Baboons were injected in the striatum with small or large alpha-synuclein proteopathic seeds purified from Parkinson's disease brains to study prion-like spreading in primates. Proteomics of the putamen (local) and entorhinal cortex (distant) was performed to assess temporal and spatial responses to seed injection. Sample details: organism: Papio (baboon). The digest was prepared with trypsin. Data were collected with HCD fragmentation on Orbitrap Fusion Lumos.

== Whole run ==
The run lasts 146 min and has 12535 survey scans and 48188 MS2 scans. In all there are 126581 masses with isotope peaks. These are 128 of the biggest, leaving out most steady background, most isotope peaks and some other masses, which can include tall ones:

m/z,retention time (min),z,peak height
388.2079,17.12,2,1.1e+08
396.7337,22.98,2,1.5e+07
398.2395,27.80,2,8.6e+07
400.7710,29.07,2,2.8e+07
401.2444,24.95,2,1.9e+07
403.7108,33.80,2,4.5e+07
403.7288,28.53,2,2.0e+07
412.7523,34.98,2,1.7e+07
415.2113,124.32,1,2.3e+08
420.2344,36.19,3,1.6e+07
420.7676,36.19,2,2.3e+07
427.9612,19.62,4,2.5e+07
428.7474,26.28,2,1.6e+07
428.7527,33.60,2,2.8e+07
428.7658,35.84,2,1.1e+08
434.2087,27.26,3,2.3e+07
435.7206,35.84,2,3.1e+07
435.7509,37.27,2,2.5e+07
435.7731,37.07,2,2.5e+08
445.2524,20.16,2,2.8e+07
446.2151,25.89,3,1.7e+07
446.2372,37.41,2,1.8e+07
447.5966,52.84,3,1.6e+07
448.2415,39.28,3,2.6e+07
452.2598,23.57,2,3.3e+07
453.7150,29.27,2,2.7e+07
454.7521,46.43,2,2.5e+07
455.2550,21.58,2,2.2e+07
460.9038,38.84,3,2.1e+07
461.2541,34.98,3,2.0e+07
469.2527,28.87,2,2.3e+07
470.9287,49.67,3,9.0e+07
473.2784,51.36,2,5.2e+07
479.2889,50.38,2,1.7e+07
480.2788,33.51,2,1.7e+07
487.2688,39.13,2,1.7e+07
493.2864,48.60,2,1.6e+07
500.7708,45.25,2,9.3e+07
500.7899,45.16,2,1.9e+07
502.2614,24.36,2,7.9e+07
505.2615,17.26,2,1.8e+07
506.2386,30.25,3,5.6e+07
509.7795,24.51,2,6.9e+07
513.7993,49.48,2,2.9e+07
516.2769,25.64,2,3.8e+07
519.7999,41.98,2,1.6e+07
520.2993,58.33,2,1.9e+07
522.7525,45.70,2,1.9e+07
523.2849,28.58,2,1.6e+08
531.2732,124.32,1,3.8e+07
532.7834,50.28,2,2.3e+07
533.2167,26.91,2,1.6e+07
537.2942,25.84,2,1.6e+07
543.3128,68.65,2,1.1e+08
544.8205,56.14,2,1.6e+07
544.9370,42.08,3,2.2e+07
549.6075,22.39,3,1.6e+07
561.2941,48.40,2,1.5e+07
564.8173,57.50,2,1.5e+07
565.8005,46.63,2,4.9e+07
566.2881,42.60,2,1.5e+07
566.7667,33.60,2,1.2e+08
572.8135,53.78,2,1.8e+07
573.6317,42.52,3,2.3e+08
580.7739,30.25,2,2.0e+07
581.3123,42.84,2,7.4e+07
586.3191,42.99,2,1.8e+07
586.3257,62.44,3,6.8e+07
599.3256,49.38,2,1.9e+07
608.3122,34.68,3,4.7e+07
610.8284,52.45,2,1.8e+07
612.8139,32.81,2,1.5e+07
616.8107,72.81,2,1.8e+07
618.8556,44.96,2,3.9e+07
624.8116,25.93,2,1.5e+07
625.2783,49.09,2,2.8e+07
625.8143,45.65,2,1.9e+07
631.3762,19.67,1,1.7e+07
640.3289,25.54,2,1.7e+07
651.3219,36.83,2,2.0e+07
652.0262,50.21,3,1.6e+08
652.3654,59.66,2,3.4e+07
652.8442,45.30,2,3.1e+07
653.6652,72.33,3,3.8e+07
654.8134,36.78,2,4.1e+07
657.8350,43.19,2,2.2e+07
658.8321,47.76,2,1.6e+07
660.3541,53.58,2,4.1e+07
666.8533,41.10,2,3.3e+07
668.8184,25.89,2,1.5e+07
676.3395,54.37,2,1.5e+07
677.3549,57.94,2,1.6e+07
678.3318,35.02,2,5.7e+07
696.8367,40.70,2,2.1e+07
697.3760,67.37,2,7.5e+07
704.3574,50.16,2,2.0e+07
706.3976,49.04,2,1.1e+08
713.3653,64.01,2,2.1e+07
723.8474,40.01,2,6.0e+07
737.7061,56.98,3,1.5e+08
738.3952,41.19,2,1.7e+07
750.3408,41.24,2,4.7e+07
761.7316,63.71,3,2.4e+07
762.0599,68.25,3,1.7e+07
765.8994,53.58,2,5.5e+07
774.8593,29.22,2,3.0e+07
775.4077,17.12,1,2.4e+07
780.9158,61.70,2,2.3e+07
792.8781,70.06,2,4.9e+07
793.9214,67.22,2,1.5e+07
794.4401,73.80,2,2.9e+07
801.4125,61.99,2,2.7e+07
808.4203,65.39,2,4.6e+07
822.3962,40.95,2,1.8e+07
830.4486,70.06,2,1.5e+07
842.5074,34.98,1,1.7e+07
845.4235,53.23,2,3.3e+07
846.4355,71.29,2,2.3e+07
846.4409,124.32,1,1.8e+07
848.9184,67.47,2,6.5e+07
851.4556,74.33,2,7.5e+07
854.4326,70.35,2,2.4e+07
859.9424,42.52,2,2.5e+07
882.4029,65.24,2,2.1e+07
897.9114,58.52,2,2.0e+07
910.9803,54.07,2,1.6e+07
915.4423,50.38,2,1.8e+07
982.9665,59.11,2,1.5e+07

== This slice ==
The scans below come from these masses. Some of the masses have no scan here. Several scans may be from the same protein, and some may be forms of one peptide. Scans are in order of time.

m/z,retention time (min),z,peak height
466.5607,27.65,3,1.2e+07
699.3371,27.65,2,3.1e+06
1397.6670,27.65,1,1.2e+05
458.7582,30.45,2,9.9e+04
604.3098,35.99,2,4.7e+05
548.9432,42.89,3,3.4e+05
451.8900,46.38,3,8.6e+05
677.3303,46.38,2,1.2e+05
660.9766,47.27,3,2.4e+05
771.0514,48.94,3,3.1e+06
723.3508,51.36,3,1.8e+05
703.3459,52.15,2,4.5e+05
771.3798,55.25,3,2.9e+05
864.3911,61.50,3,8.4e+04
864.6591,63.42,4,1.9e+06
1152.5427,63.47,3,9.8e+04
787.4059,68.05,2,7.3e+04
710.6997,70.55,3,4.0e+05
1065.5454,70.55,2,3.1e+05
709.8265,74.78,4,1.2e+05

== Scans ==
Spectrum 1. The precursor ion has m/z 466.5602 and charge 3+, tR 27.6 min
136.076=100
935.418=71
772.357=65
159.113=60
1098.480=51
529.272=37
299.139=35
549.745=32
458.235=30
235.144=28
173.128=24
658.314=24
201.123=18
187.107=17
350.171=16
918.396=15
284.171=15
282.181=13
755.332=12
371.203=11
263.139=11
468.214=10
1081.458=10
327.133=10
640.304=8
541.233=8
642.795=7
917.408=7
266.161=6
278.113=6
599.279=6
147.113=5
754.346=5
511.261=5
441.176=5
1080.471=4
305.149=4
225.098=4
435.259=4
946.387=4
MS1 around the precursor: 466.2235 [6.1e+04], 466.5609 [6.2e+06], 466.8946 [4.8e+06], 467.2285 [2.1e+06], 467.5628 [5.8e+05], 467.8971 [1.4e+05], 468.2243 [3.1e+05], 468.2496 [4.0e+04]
Explained peaks:
- 136.076: imm. Y
- 147.113: y1
- 159.113: int(SV-28)
- 173.128: a2
- 187.107: int(SV)
- 201.123: b2
- 225.098: int(SH)
- 235.144: int(VY-28)
- 263.139: int(VY)
- 266.161: y2-18
- 278.113: int(YN)
- 282.181: b3-18
- 284.171: y2
- 299.139: int(YY-28)
- 327.133: int(YY)
- 350.171: int(SVY)
- 371.203: y3
- 441.176: int(YYN)
- 458.235: y4
- 468.214: y8^2+
- 511.261: y5-18
- 529.272: y5
- 541.233: y9-17^2+
- 549.745: y9^2+
- 599.279: y10^2+
- 640.304: y6-18
- 642.795: y11^2+
- 658.314: y6
- 754.346: y7-18
- 755.332: y7-17
- 772.357: y7
- 917.408: y8-18
- 918.396: y8-17
- 935.418: y8
- 1080.471: y9-18
- 1081.458: y9-17
- 1098.480: y9
Candidates, best first:
1. ISVYYNEASSHK: firm, 99%
Protein: a variant or close relative of Tubulin beta chain (TUBB4B, A0A2I3LVF9, Papio anubis)

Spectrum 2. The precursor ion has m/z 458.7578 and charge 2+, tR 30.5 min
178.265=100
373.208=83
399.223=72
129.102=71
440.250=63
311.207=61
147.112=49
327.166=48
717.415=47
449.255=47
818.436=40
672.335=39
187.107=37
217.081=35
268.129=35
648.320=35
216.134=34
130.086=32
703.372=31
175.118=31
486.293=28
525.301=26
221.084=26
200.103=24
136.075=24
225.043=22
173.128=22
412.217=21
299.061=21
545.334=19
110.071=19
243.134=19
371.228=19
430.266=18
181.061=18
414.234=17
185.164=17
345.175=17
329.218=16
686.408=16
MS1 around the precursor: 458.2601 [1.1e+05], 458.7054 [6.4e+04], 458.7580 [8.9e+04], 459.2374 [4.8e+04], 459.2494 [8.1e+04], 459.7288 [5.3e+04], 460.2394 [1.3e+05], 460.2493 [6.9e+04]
Explained peaks:
- 129.102: y1-18
- 130.086: y1-17
- 147.112: y1
- 200.103: b2
- 414.234: y4-18
- 545.334: y5
- 717.415: y7
Candidates, best first:
1. AQATLGDLK: fair, 75%
2. QTSILPEK at M+1: speculative, 10%
3. another sequence or form: speculative, 15%
The fragments do not clearly separate these candidates.
Protein: Complexin 3 (CPLX3, A0A096NMR8, Papio anubis), if the peptide is right

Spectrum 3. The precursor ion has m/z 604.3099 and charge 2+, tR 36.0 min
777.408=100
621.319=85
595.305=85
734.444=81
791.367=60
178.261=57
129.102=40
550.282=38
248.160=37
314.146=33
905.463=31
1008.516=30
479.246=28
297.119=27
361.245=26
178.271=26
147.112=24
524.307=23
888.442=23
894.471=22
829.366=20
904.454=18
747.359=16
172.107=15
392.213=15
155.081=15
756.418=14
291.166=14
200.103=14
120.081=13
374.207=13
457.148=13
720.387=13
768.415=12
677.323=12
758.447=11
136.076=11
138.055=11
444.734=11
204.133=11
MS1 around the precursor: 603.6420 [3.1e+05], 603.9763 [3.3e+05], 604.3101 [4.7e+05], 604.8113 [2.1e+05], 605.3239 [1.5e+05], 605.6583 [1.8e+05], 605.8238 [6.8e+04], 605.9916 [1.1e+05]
Explained peaks:
- 129.102: y1-18
- 136.076: imm. Y
- 147.112: y1
- 172.107: a2
- 200.103: b2
- 248.160: y2
- 297.119: b3-17
- 314.146: b3
- 361.245: y3
- 374.207: int(PLY)
- 457.148: b4-17
- 524.307: y4
- 595.305: precursor-18^2+
- 734.444: y6
- 829.366: b7-18
- 894.471: y7
- 1008.516: y8
Candidates, best first:
1. QANC(cam)PLYITK: firm, 99%
Protein: Dihydropyrimidinase-related protein 4 (DPYSL4, A0A096NSV5, Papio anubis)

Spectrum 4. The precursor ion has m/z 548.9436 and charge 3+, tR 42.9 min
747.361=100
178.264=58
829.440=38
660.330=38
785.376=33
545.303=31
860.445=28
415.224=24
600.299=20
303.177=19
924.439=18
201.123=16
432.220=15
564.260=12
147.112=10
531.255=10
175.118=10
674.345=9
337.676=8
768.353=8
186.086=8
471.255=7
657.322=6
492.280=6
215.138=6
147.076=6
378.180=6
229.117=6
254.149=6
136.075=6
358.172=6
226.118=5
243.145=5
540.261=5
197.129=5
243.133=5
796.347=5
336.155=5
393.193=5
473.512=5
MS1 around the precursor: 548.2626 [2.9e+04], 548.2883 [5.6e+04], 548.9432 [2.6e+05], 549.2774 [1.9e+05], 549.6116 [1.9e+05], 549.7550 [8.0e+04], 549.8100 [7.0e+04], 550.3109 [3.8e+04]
Explained peaks:
- 175.118: y1
- 186.086: int(GQ)
- 201.123: int(LS)
- 215.138: int(LE-28)
- 226.118: b2-17
- 229.117: int(DL)
- 243.133: int(LE)
- 243.145: b2
- 303.177: y2
- 358.172: b3
- 393.193: b7^2+
- 432.220: y3
- 471.255: b4
- 545.303: y4
- 600.299: b5
- 657.322: b6
- 660.330: y5
- 747.361: y6
- 768.353: b7-17
- 785.376: b7
- 860.445: y7
Candidates, best first:
1. NKDLEGQLSDLEQR: firm, 99%
Protein: Homer protein homolog 1 (HOMER1, A0A2I3MSS7, Papio anubis)

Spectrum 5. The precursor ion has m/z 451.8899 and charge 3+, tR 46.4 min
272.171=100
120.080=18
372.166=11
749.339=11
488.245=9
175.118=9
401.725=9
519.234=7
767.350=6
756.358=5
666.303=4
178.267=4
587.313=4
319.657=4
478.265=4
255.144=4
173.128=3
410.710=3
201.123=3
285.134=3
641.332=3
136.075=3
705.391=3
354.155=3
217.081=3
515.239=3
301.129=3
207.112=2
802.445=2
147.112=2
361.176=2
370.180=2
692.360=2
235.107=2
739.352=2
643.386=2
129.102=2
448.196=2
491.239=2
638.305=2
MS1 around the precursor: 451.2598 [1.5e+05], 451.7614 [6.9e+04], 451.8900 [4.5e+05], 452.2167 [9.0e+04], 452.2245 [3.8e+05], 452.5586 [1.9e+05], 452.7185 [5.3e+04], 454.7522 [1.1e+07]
Explained peaks:
- 120.080: imm. F
- 136.075: imm. Y
- 173.128: int(TV-28)
- 175.118: y1
- 201.123: int(TV)
- 207.112: a2
- 217.081: int(TD)
- 235.107: b2
- 255.144: y2-17
- 272.171: y2
- 285.134: int(HF)
- 301.129: int(YH)
- 354.155: b3-18
- 372.166: b3
- 448.196: int(YHF)
- 488.245: y4
- 491.239: a4
- 519.234: b4
- 587.313: y5
- 638.305: a5
- 666.303: b5
- 739.352: a6
- 749.339: b6-18
- 767.350: b6
Candidates, best first:
1. AYHFFTVTDPR: firm, 99%
Protein: Sidoreflexin (SFXN1, A0A096N463, Papio anubis)

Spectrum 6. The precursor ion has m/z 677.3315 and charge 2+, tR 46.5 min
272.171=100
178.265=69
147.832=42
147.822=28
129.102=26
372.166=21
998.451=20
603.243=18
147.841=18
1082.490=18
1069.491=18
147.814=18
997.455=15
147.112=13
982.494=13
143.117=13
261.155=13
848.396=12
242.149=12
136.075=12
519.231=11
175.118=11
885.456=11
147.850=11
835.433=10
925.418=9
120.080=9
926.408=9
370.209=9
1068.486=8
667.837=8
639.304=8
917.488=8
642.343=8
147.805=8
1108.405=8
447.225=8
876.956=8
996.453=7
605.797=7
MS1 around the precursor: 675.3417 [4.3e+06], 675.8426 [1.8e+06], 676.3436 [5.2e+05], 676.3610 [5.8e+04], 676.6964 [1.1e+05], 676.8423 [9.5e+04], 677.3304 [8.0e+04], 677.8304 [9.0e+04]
Same neutral mass as scan 5, in a different charge state and at about the same time. Shared peaks include scan 5's b3, b4, y1 and y2.
Explained peaks:
- 120.080: imm. F
- 136.075: imm. Y
- 175.118: y1
- 272.171: y2
- 372.166: b3
- 519.231: b4
- 835.433: y7
- 982.494: y8
- 1082.490: b9
Candidates, best first:
1. AYHFFTVTDPR: good, 90%
Protein: Sidoreflexin (SFXN1, A0A096N463, Papio anubis)

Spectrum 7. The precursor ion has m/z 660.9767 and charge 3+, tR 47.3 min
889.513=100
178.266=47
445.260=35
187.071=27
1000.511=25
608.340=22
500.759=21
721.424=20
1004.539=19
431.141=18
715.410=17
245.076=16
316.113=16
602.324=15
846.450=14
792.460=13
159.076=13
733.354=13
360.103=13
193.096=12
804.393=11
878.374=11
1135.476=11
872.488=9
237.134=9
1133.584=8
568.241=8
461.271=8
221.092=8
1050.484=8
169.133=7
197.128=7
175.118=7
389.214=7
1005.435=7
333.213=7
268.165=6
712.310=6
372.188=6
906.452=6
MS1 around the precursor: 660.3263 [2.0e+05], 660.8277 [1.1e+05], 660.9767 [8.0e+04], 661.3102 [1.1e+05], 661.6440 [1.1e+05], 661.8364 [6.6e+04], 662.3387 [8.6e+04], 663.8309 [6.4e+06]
Explained peaks:
- 372.188: y3-17
- 389.214: y3
- 568.241: b9^2+
- 602.324: y5
- 715.410: y6
- 846.450: y7
- 878.374: b7
- 1135.476: b9
Candidates, best first:
1. MSMK(cam)EVDEQMLNVQNK: speculative, 20%
2. (cam)-MSMKEVDEQMLNVQNK: speculative, 10%
3. another sequence or form: fair, 70%
The site of the modification is ambiguous.
Protein: Tubulin beta chain (TUBB4B, A0A2I3LVF9, Papio anubis), if the peptide is right

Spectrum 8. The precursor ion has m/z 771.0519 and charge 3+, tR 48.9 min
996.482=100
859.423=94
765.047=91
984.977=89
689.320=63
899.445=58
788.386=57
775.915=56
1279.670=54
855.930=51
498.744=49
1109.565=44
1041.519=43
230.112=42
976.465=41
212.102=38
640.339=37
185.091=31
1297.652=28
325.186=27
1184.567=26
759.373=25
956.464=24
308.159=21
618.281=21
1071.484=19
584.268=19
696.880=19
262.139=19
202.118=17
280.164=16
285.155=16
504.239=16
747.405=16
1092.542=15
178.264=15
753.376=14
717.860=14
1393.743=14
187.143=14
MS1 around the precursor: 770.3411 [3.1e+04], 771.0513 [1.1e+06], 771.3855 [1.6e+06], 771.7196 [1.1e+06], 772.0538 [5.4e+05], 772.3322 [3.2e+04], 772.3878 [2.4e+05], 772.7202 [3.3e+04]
Explained peaks:
- 202.118: a2
- 212.102: b2-18
- 230.112: b2
- 262.139: y2
- 285.155: int(IGN)
- 325.186: b3-18
- 498.744: y9^2+
- 504.239: y4
- 584.268: b6-17
- 618.281: y5
- 640.339: y12^2+
- 689.320: y6
- 696.880: y13^2+
- 717.860: b14-18^2+
- 747.405: y14^2+
- 753.376: b15-18^2+
- 765.047: precursor-18^3+
- 775.915: y15^2+
- 788.386: y7
- 855.930: y16^2+
- 859.423: y8
- 899.445: y17^2+
- 956.464: y18^2+
- 976.465: y19-17^2+
- 984.977: y19^2+
- 996.482: y9
- 1041.519: y20^2+
- 1071.484: b11-18
- 1092.542: y10-17
- 1109.565: y10
- 1184.567: b12-18
- 1279.670: y12
- 1297.652: b13-18
Candidates, best first:
1. QTIGNSC(cam)GTIGLIHAVANNQDK: firm, 99%
Protein: Ubiquitin carboxyl-terminal hydrolase (UCHL1, A0A096MWM7, Papio anubis)

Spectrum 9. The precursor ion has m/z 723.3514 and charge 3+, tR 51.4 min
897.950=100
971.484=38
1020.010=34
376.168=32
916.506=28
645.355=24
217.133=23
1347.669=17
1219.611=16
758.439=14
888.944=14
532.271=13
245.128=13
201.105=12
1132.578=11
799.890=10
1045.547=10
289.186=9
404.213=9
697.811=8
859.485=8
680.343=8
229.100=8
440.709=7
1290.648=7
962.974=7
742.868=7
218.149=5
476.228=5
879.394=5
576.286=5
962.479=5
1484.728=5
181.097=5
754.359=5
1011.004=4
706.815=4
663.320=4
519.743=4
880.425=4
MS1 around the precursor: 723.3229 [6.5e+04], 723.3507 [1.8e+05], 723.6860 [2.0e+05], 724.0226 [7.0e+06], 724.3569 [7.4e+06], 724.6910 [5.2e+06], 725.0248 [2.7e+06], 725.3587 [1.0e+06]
Explained peaks: nothing assigned
Candidates, best first: no reliable match

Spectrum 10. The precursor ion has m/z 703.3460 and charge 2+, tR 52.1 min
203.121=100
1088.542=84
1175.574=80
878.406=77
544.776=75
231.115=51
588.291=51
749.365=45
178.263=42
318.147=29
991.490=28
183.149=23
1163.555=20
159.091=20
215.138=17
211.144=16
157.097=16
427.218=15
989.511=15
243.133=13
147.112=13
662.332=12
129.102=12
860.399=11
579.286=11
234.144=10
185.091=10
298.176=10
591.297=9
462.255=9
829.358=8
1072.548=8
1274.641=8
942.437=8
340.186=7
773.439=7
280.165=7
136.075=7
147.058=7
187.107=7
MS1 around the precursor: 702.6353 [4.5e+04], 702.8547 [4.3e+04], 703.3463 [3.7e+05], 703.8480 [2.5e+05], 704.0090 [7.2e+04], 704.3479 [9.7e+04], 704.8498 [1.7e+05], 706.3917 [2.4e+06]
Explained peaks:
- 129.102: y1-18
- 147.112: y1
- 157.097: int(SP-28)
- 183.149: int(PI-28)
- 185.091: int(SP)
- 187.107: int(VS)
- 203.121: a2
- 211.144: int(PI)
- 215.138: int(IE-28)
- 231.115: b2
- 234.144: y2
- 243.133: int(IE)
- 280.165: int(SPI-18)
- 298.176: int(SPI)
- 318.147: b3
- 340.186: int(PIE)
- 427.218: int(SPIE)
- 462.255: y4
- 544.776: y10^2+
- 579.286: y11-18^2+
- 588.291: y11^2+
- 591.297: y5
- 662.332: y6
- 749.365: y7
- 860.399: y8-18
- 878.406: y8
- 991.490: y9
- 1088.542: y10
- 1175.574: y11
- 1274.641: y12
Candidates, best first:
1. MVSPIESAEDLSK: firm, 99%
Protein: Glutamate receptor (GRIA2, A0A2I3LN27, Papio anubis)

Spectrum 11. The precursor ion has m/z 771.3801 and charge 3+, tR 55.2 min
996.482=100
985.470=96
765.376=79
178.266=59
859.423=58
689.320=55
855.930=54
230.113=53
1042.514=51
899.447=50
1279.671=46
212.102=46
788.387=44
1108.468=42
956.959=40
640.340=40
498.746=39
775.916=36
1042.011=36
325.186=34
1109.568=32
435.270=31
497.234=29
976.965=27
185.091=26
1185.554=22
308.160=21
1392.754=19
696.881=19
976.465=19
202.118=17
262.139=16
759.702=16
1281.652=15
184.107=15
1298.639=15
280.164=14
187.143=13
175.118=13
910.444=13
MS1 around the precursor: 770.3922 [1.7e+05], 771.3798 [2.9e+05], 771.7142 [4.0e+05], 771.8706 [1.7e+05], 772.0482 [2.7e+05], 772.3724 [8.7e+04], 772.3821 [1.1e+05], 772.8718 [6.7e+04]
Against scan 8, this peptide measures about 0.98 Da heavier. Recurring here: that scan's y9^2+, y10, y12, y12^2+, y13^2+, y15^2+, y16^2+ and y17^2+. Shifted by that mass, divided by the ion's charge: that scan's y18^2+ to 956.959, y19^2+ to 985.470, y20^2+ to 1042.011.
Explained peaks:
- 202.118: a2
- 212.102: b2-18
- 230.113: b2
- 262.139: y2
- 325.186: b3-18
- 435.270: int(LIHA)
- 497.234: b5-18
- 498.746: y9^2+
- 640.340: y12^2+
- 689.320: y6
- 696.881: y13^2+
- 765.376: precursor-18^3+
- 775.916: y15^2+
- 788.387: y7
- 855.930: y16^2+
- 859.423: y8
- 899.447: y17^2+
- 956.959: y18^2+
- 976.465: y19-18^2+
- 976.965: y19-17^2+
- 985.470: y19^2+
- 996.482: y9
- 1042.011: y20^2+
- 1042.514: y20^2+ isotope
- 1109.568: y10
- 1185.554: b12-18
- 1279.671: y12
- 1298.639: b13-18
- 1392.754: y13
Candidates, best first:
1. QTIGN(deam)SC(cam)GTIGLIHAVANNQDK: firm, 99%
Protein: Ubiquitin carboxyl-terminal hydrolase (UCHL1, A0A096MWM7, Papio anubis)

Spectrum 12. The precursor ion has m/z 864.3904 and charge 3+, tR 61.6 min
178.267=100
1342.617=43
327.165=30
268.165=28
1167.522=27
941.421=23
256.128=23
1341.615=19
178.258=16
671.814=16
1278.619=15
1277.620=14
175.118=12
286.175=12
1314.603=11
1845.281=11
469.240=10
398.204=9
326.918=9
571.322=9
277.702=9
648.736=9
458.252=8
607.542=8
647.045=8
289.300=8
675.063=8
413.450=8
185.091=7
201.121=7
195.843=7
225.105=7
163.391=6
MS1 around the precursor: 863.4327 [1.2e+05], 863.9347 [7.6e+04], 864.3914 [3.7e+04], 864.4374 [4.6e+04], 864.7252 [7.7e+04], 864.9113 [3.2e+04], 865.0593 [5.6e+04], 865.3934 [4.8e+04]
Explained peaks:
- 175.118: y1
- 185.091: b2
- 256.128: b3
- 327.165: b4
- 398.204: b5
- 469.240: b6
- 941.421: y9
- 1167.522: y11
- 1314.603: y12
Candidates, best first:
1. (ac)-AAAAAAGPSPGSGPGDFPEGPEGEAPER: good, 90%
Protein: Vacuolar protein sorting-associated protein 51 homolog (VPS51, A0A096N0J4, Papio anubis)

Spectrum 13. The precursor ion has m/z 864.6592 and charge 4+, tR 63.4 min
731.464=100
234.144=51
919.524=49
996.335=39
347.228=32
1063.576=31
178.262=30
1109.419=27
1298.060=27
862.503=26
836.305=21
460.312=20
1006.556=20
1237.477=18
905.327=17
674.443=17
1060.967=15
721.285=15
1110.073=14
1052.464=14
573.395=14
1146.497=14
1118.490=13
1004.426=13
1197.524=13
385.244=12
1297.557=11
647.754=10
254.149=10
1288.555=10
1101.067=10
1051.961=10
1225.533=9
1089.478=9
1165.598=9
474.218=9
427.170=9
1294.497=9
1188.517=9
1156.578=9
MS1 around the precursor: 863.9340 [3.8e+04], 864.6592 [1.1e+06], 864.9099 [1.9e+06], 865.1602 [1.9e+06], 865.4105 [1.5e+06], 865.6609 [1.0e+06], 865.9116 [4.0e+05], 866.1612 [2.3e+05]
Explained peaks:
- 234.144: y2
- 347.228: y3
- 385.244: int(GTLL)
- 460.312: y4
- 474.218: b4
- 573.395: y5
- 647.754: b11^2+
- 674.443: y6
- 721.285: b6
- 731.464: y7
- 836.305: b7
- 862.503: y8
- 919.524: y9
- 996.335: b8
- 1004.426: b17^2+
- 1006.556: y10
- 1051.961: b18-18^2+
- 1052.464: b18-17^2+
- 1060.967: b18^2+
- 1063.576: y11
- 1089.478: b19^2+
- 1101.067: y23-18^2+
- 1109.419: b9
- 1110.073: y23^2+
- 1146.497: b21^2+
- 1165.598: y24-17^2+
- 1188.517: b22-17^2+
- 1225.533: b23^2+
- 1237.477: b10
- 1288.555: b25-18^2+
- 1294.497: b11
- 1297.557: b25^2+
- 1298.060: b25^2+ isotope
Candidates, best first:
1. KESESC(cam)DC(cam)LQGFQLTHSLGGGTGSGMGTLLISK: firm, 99%
Protein: a variant or close relative of Tubulin beta chain (TUBB4B, A0A2I3LVF9, Papio anubis)

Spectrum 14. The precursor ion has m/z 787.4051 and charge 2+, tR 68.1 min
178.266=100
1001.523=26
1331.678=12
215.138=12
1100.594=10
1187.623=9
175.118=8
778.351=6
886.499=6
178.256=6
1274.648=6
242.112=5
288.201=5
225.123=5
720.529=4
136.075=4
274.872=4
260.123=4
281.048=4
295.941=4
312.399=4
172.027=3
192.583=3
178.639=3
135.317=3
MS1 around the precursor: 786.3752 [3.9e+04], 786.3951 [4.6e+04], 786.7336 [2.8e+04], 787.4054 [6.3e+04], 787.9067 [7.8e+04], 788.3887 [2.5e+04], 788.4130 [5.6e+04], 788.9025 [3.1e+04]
Explained peaks:
- 175.118: y1
- 215.138: a2
- 225.123: b2-18
- 288.201: y2
- 886.499: y7
- 1001.523: y8
- 1100.594: y9
- 1187.623: y10
- 1274.648: y11
- 1331.678: y12
Candidates, best first:
1. ELGSSVDEVEQLIR: firm, 99%
Protein: Spectrin beta, non-erythrocytic 4 (SPTBN4, A0A0A0MV35, Papio anubis)

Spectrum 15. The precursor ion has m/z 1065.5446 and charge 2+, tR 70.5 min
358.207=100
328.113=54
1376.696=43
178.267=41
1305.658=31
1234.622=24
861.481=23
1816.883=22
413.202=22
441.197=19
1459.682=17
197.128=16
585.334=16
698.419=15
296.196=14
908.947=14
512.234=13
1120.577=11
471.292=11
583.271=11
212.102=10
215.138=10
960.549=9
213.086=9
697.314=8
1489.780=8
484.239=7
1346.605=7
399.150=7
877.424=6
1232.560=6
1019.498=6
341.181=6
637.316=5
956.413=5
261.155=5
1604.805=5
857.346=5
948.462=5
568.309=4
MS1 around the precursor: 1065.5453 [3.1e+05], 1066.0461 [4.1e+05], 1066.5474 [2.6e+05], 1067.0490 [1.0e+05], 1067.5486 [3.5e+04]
Explained peaks:
- 197.128: b2-18
- 212.102: int(PN)
- 213.086: int(PD)
- 215.138: b2
- 261.155: y2
- 296.196: b3-18
- 328.113: int(PDD)
- 341.181: y3-17
- 358.207: y3
- 413.202: int(TVPD)
- 441.197: int(PDDI)
- 471.292: y4
- 512.234: int(PDDIA)
- 568.309: y5-17
- 583.271: int(PDDIAA)
- 585.334: y5
- 698.419: y6
- 861.481: y7
- 908.947: y16^2+
- 960.549: y8
- 1120.577: y9
- 1234.622: y10
- 1305.658: y11
- 1376.696: y12
- 1489.780: y13
- 1604.805: y14
- 1816.883: y16
Candidates, best first:
1. LTVPDDIAANC(cam)VYLNIPNK: firm, 99%
Protein: Uncharacterized protein (A0A2I3LYP1, Papio anubis)

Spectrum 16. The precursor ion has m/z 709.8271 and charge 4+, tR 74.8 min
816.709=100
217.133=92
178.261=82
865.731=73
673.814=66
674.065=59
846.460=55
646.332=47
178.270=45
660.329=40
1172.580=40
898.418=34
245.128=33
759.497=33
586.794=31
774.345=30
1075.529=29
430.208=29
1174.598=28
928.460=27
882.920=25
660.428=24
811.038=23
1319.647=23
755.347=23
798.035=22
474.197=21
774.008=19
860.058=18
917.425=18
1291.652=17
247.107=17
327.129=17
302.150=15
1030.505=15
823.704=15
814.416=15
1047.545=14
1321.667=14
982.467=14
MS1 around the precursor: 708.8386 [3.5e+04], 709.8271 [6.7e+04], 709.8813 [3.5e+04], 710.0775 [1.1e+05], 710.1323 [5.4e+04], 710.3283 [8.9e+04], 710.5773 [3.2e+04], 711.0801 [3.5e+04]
Explained peaks:
- 586.794: b10^2+
- 774.345: b7
- 1172.580: b10
Candidates, best first:
1. SSSTTYFKRNSHTDNVSYEHSFNK: tentative, 45%
2. another sequence or form: tentative, 55%
Protein: Adhesion G-protein coupled receptor G6 (ADGRG6, A0A096MQZ1, Papio anubis), if the peptide is right

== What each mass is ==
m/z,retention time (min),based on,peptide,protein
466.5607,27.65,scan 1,ISVYYNEASSHK,a variant or close relative of TUBB4B
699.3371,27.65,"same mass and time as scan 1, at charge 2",ISVYYNEASSHK,a variant or close relative of TUBB4B
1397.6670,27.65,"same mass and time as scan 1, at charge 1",ISVYYNEASSHK,a variant or close relative of TUBB4B
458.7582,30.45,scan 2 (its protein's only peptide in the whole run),AQATLGDLK (uncertain),"CPLX3, if the peptide is right (rests on one peptide)"
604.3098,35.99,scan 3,QANC(cam)PLYITK,DPYSL4
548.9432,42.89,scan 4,NKDLEGQLSDLEQR,HOMER1
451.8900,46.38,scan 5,AYHFFTVTDPR,SFXN1
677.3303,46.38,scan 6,AYHFFTVTDPR,SFXN1
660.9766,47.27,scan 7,MSMK(cam)EVDEQMLNVQNK (only a guess),"TUBB4B, if the peptide is right"
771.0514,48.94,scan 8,QTIGNSC(cam)GTIGLIHAVANNQDK,UCHL1
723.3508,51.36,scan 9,unlabelled,-
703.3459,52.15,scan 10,MVSPIESAEDLSK,GRIA2
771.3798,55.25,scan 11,QTIGN(deam)SC(cam)GTIGLIHAVANNQDK,UCHL1
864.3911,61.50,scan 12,(ac)-AAAAAAGPSPGSGPGDFPEGPEGEAPER,VPS51
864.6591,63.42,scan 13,KESESC(cam)DC(cam)LQGFQLTHSLGGGTGSGMGTLLISK,a variant or close relative of TUBB4B
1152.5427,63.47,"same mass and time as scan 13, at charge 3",KESESC(cam)DC(cam)LQGFQLTHSLGGGTGSGMGTLLISK,a variant or close relative of TUBB4B
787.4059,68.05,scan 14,ELGSSVDEVEQLIR,SPTBN4
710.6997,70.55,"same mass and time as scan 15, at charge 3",LTVPDDIAANC(cam)VYLNIPNK,Uncharacterized protein (A0A2I3LYP1)
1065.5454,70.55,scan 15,LTVPDDIAANC(cam)VYLNIPNK,Uncharacterized protein (A0A2I3LYP1)
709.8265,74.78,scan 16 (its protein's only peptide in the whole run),SSSTTYFKRNSHTDNVSYEHSFNK (only a guess),"ADGRG6, if the peptide is right (rests on one peptide)"

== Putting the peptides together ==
- Scans 1 and 13: 2 peptides of Tubulin beta chain (TUBB4B, A0A2I3LVF9, Papio anubis) or of its close relatives. Scan 7 may belong here too.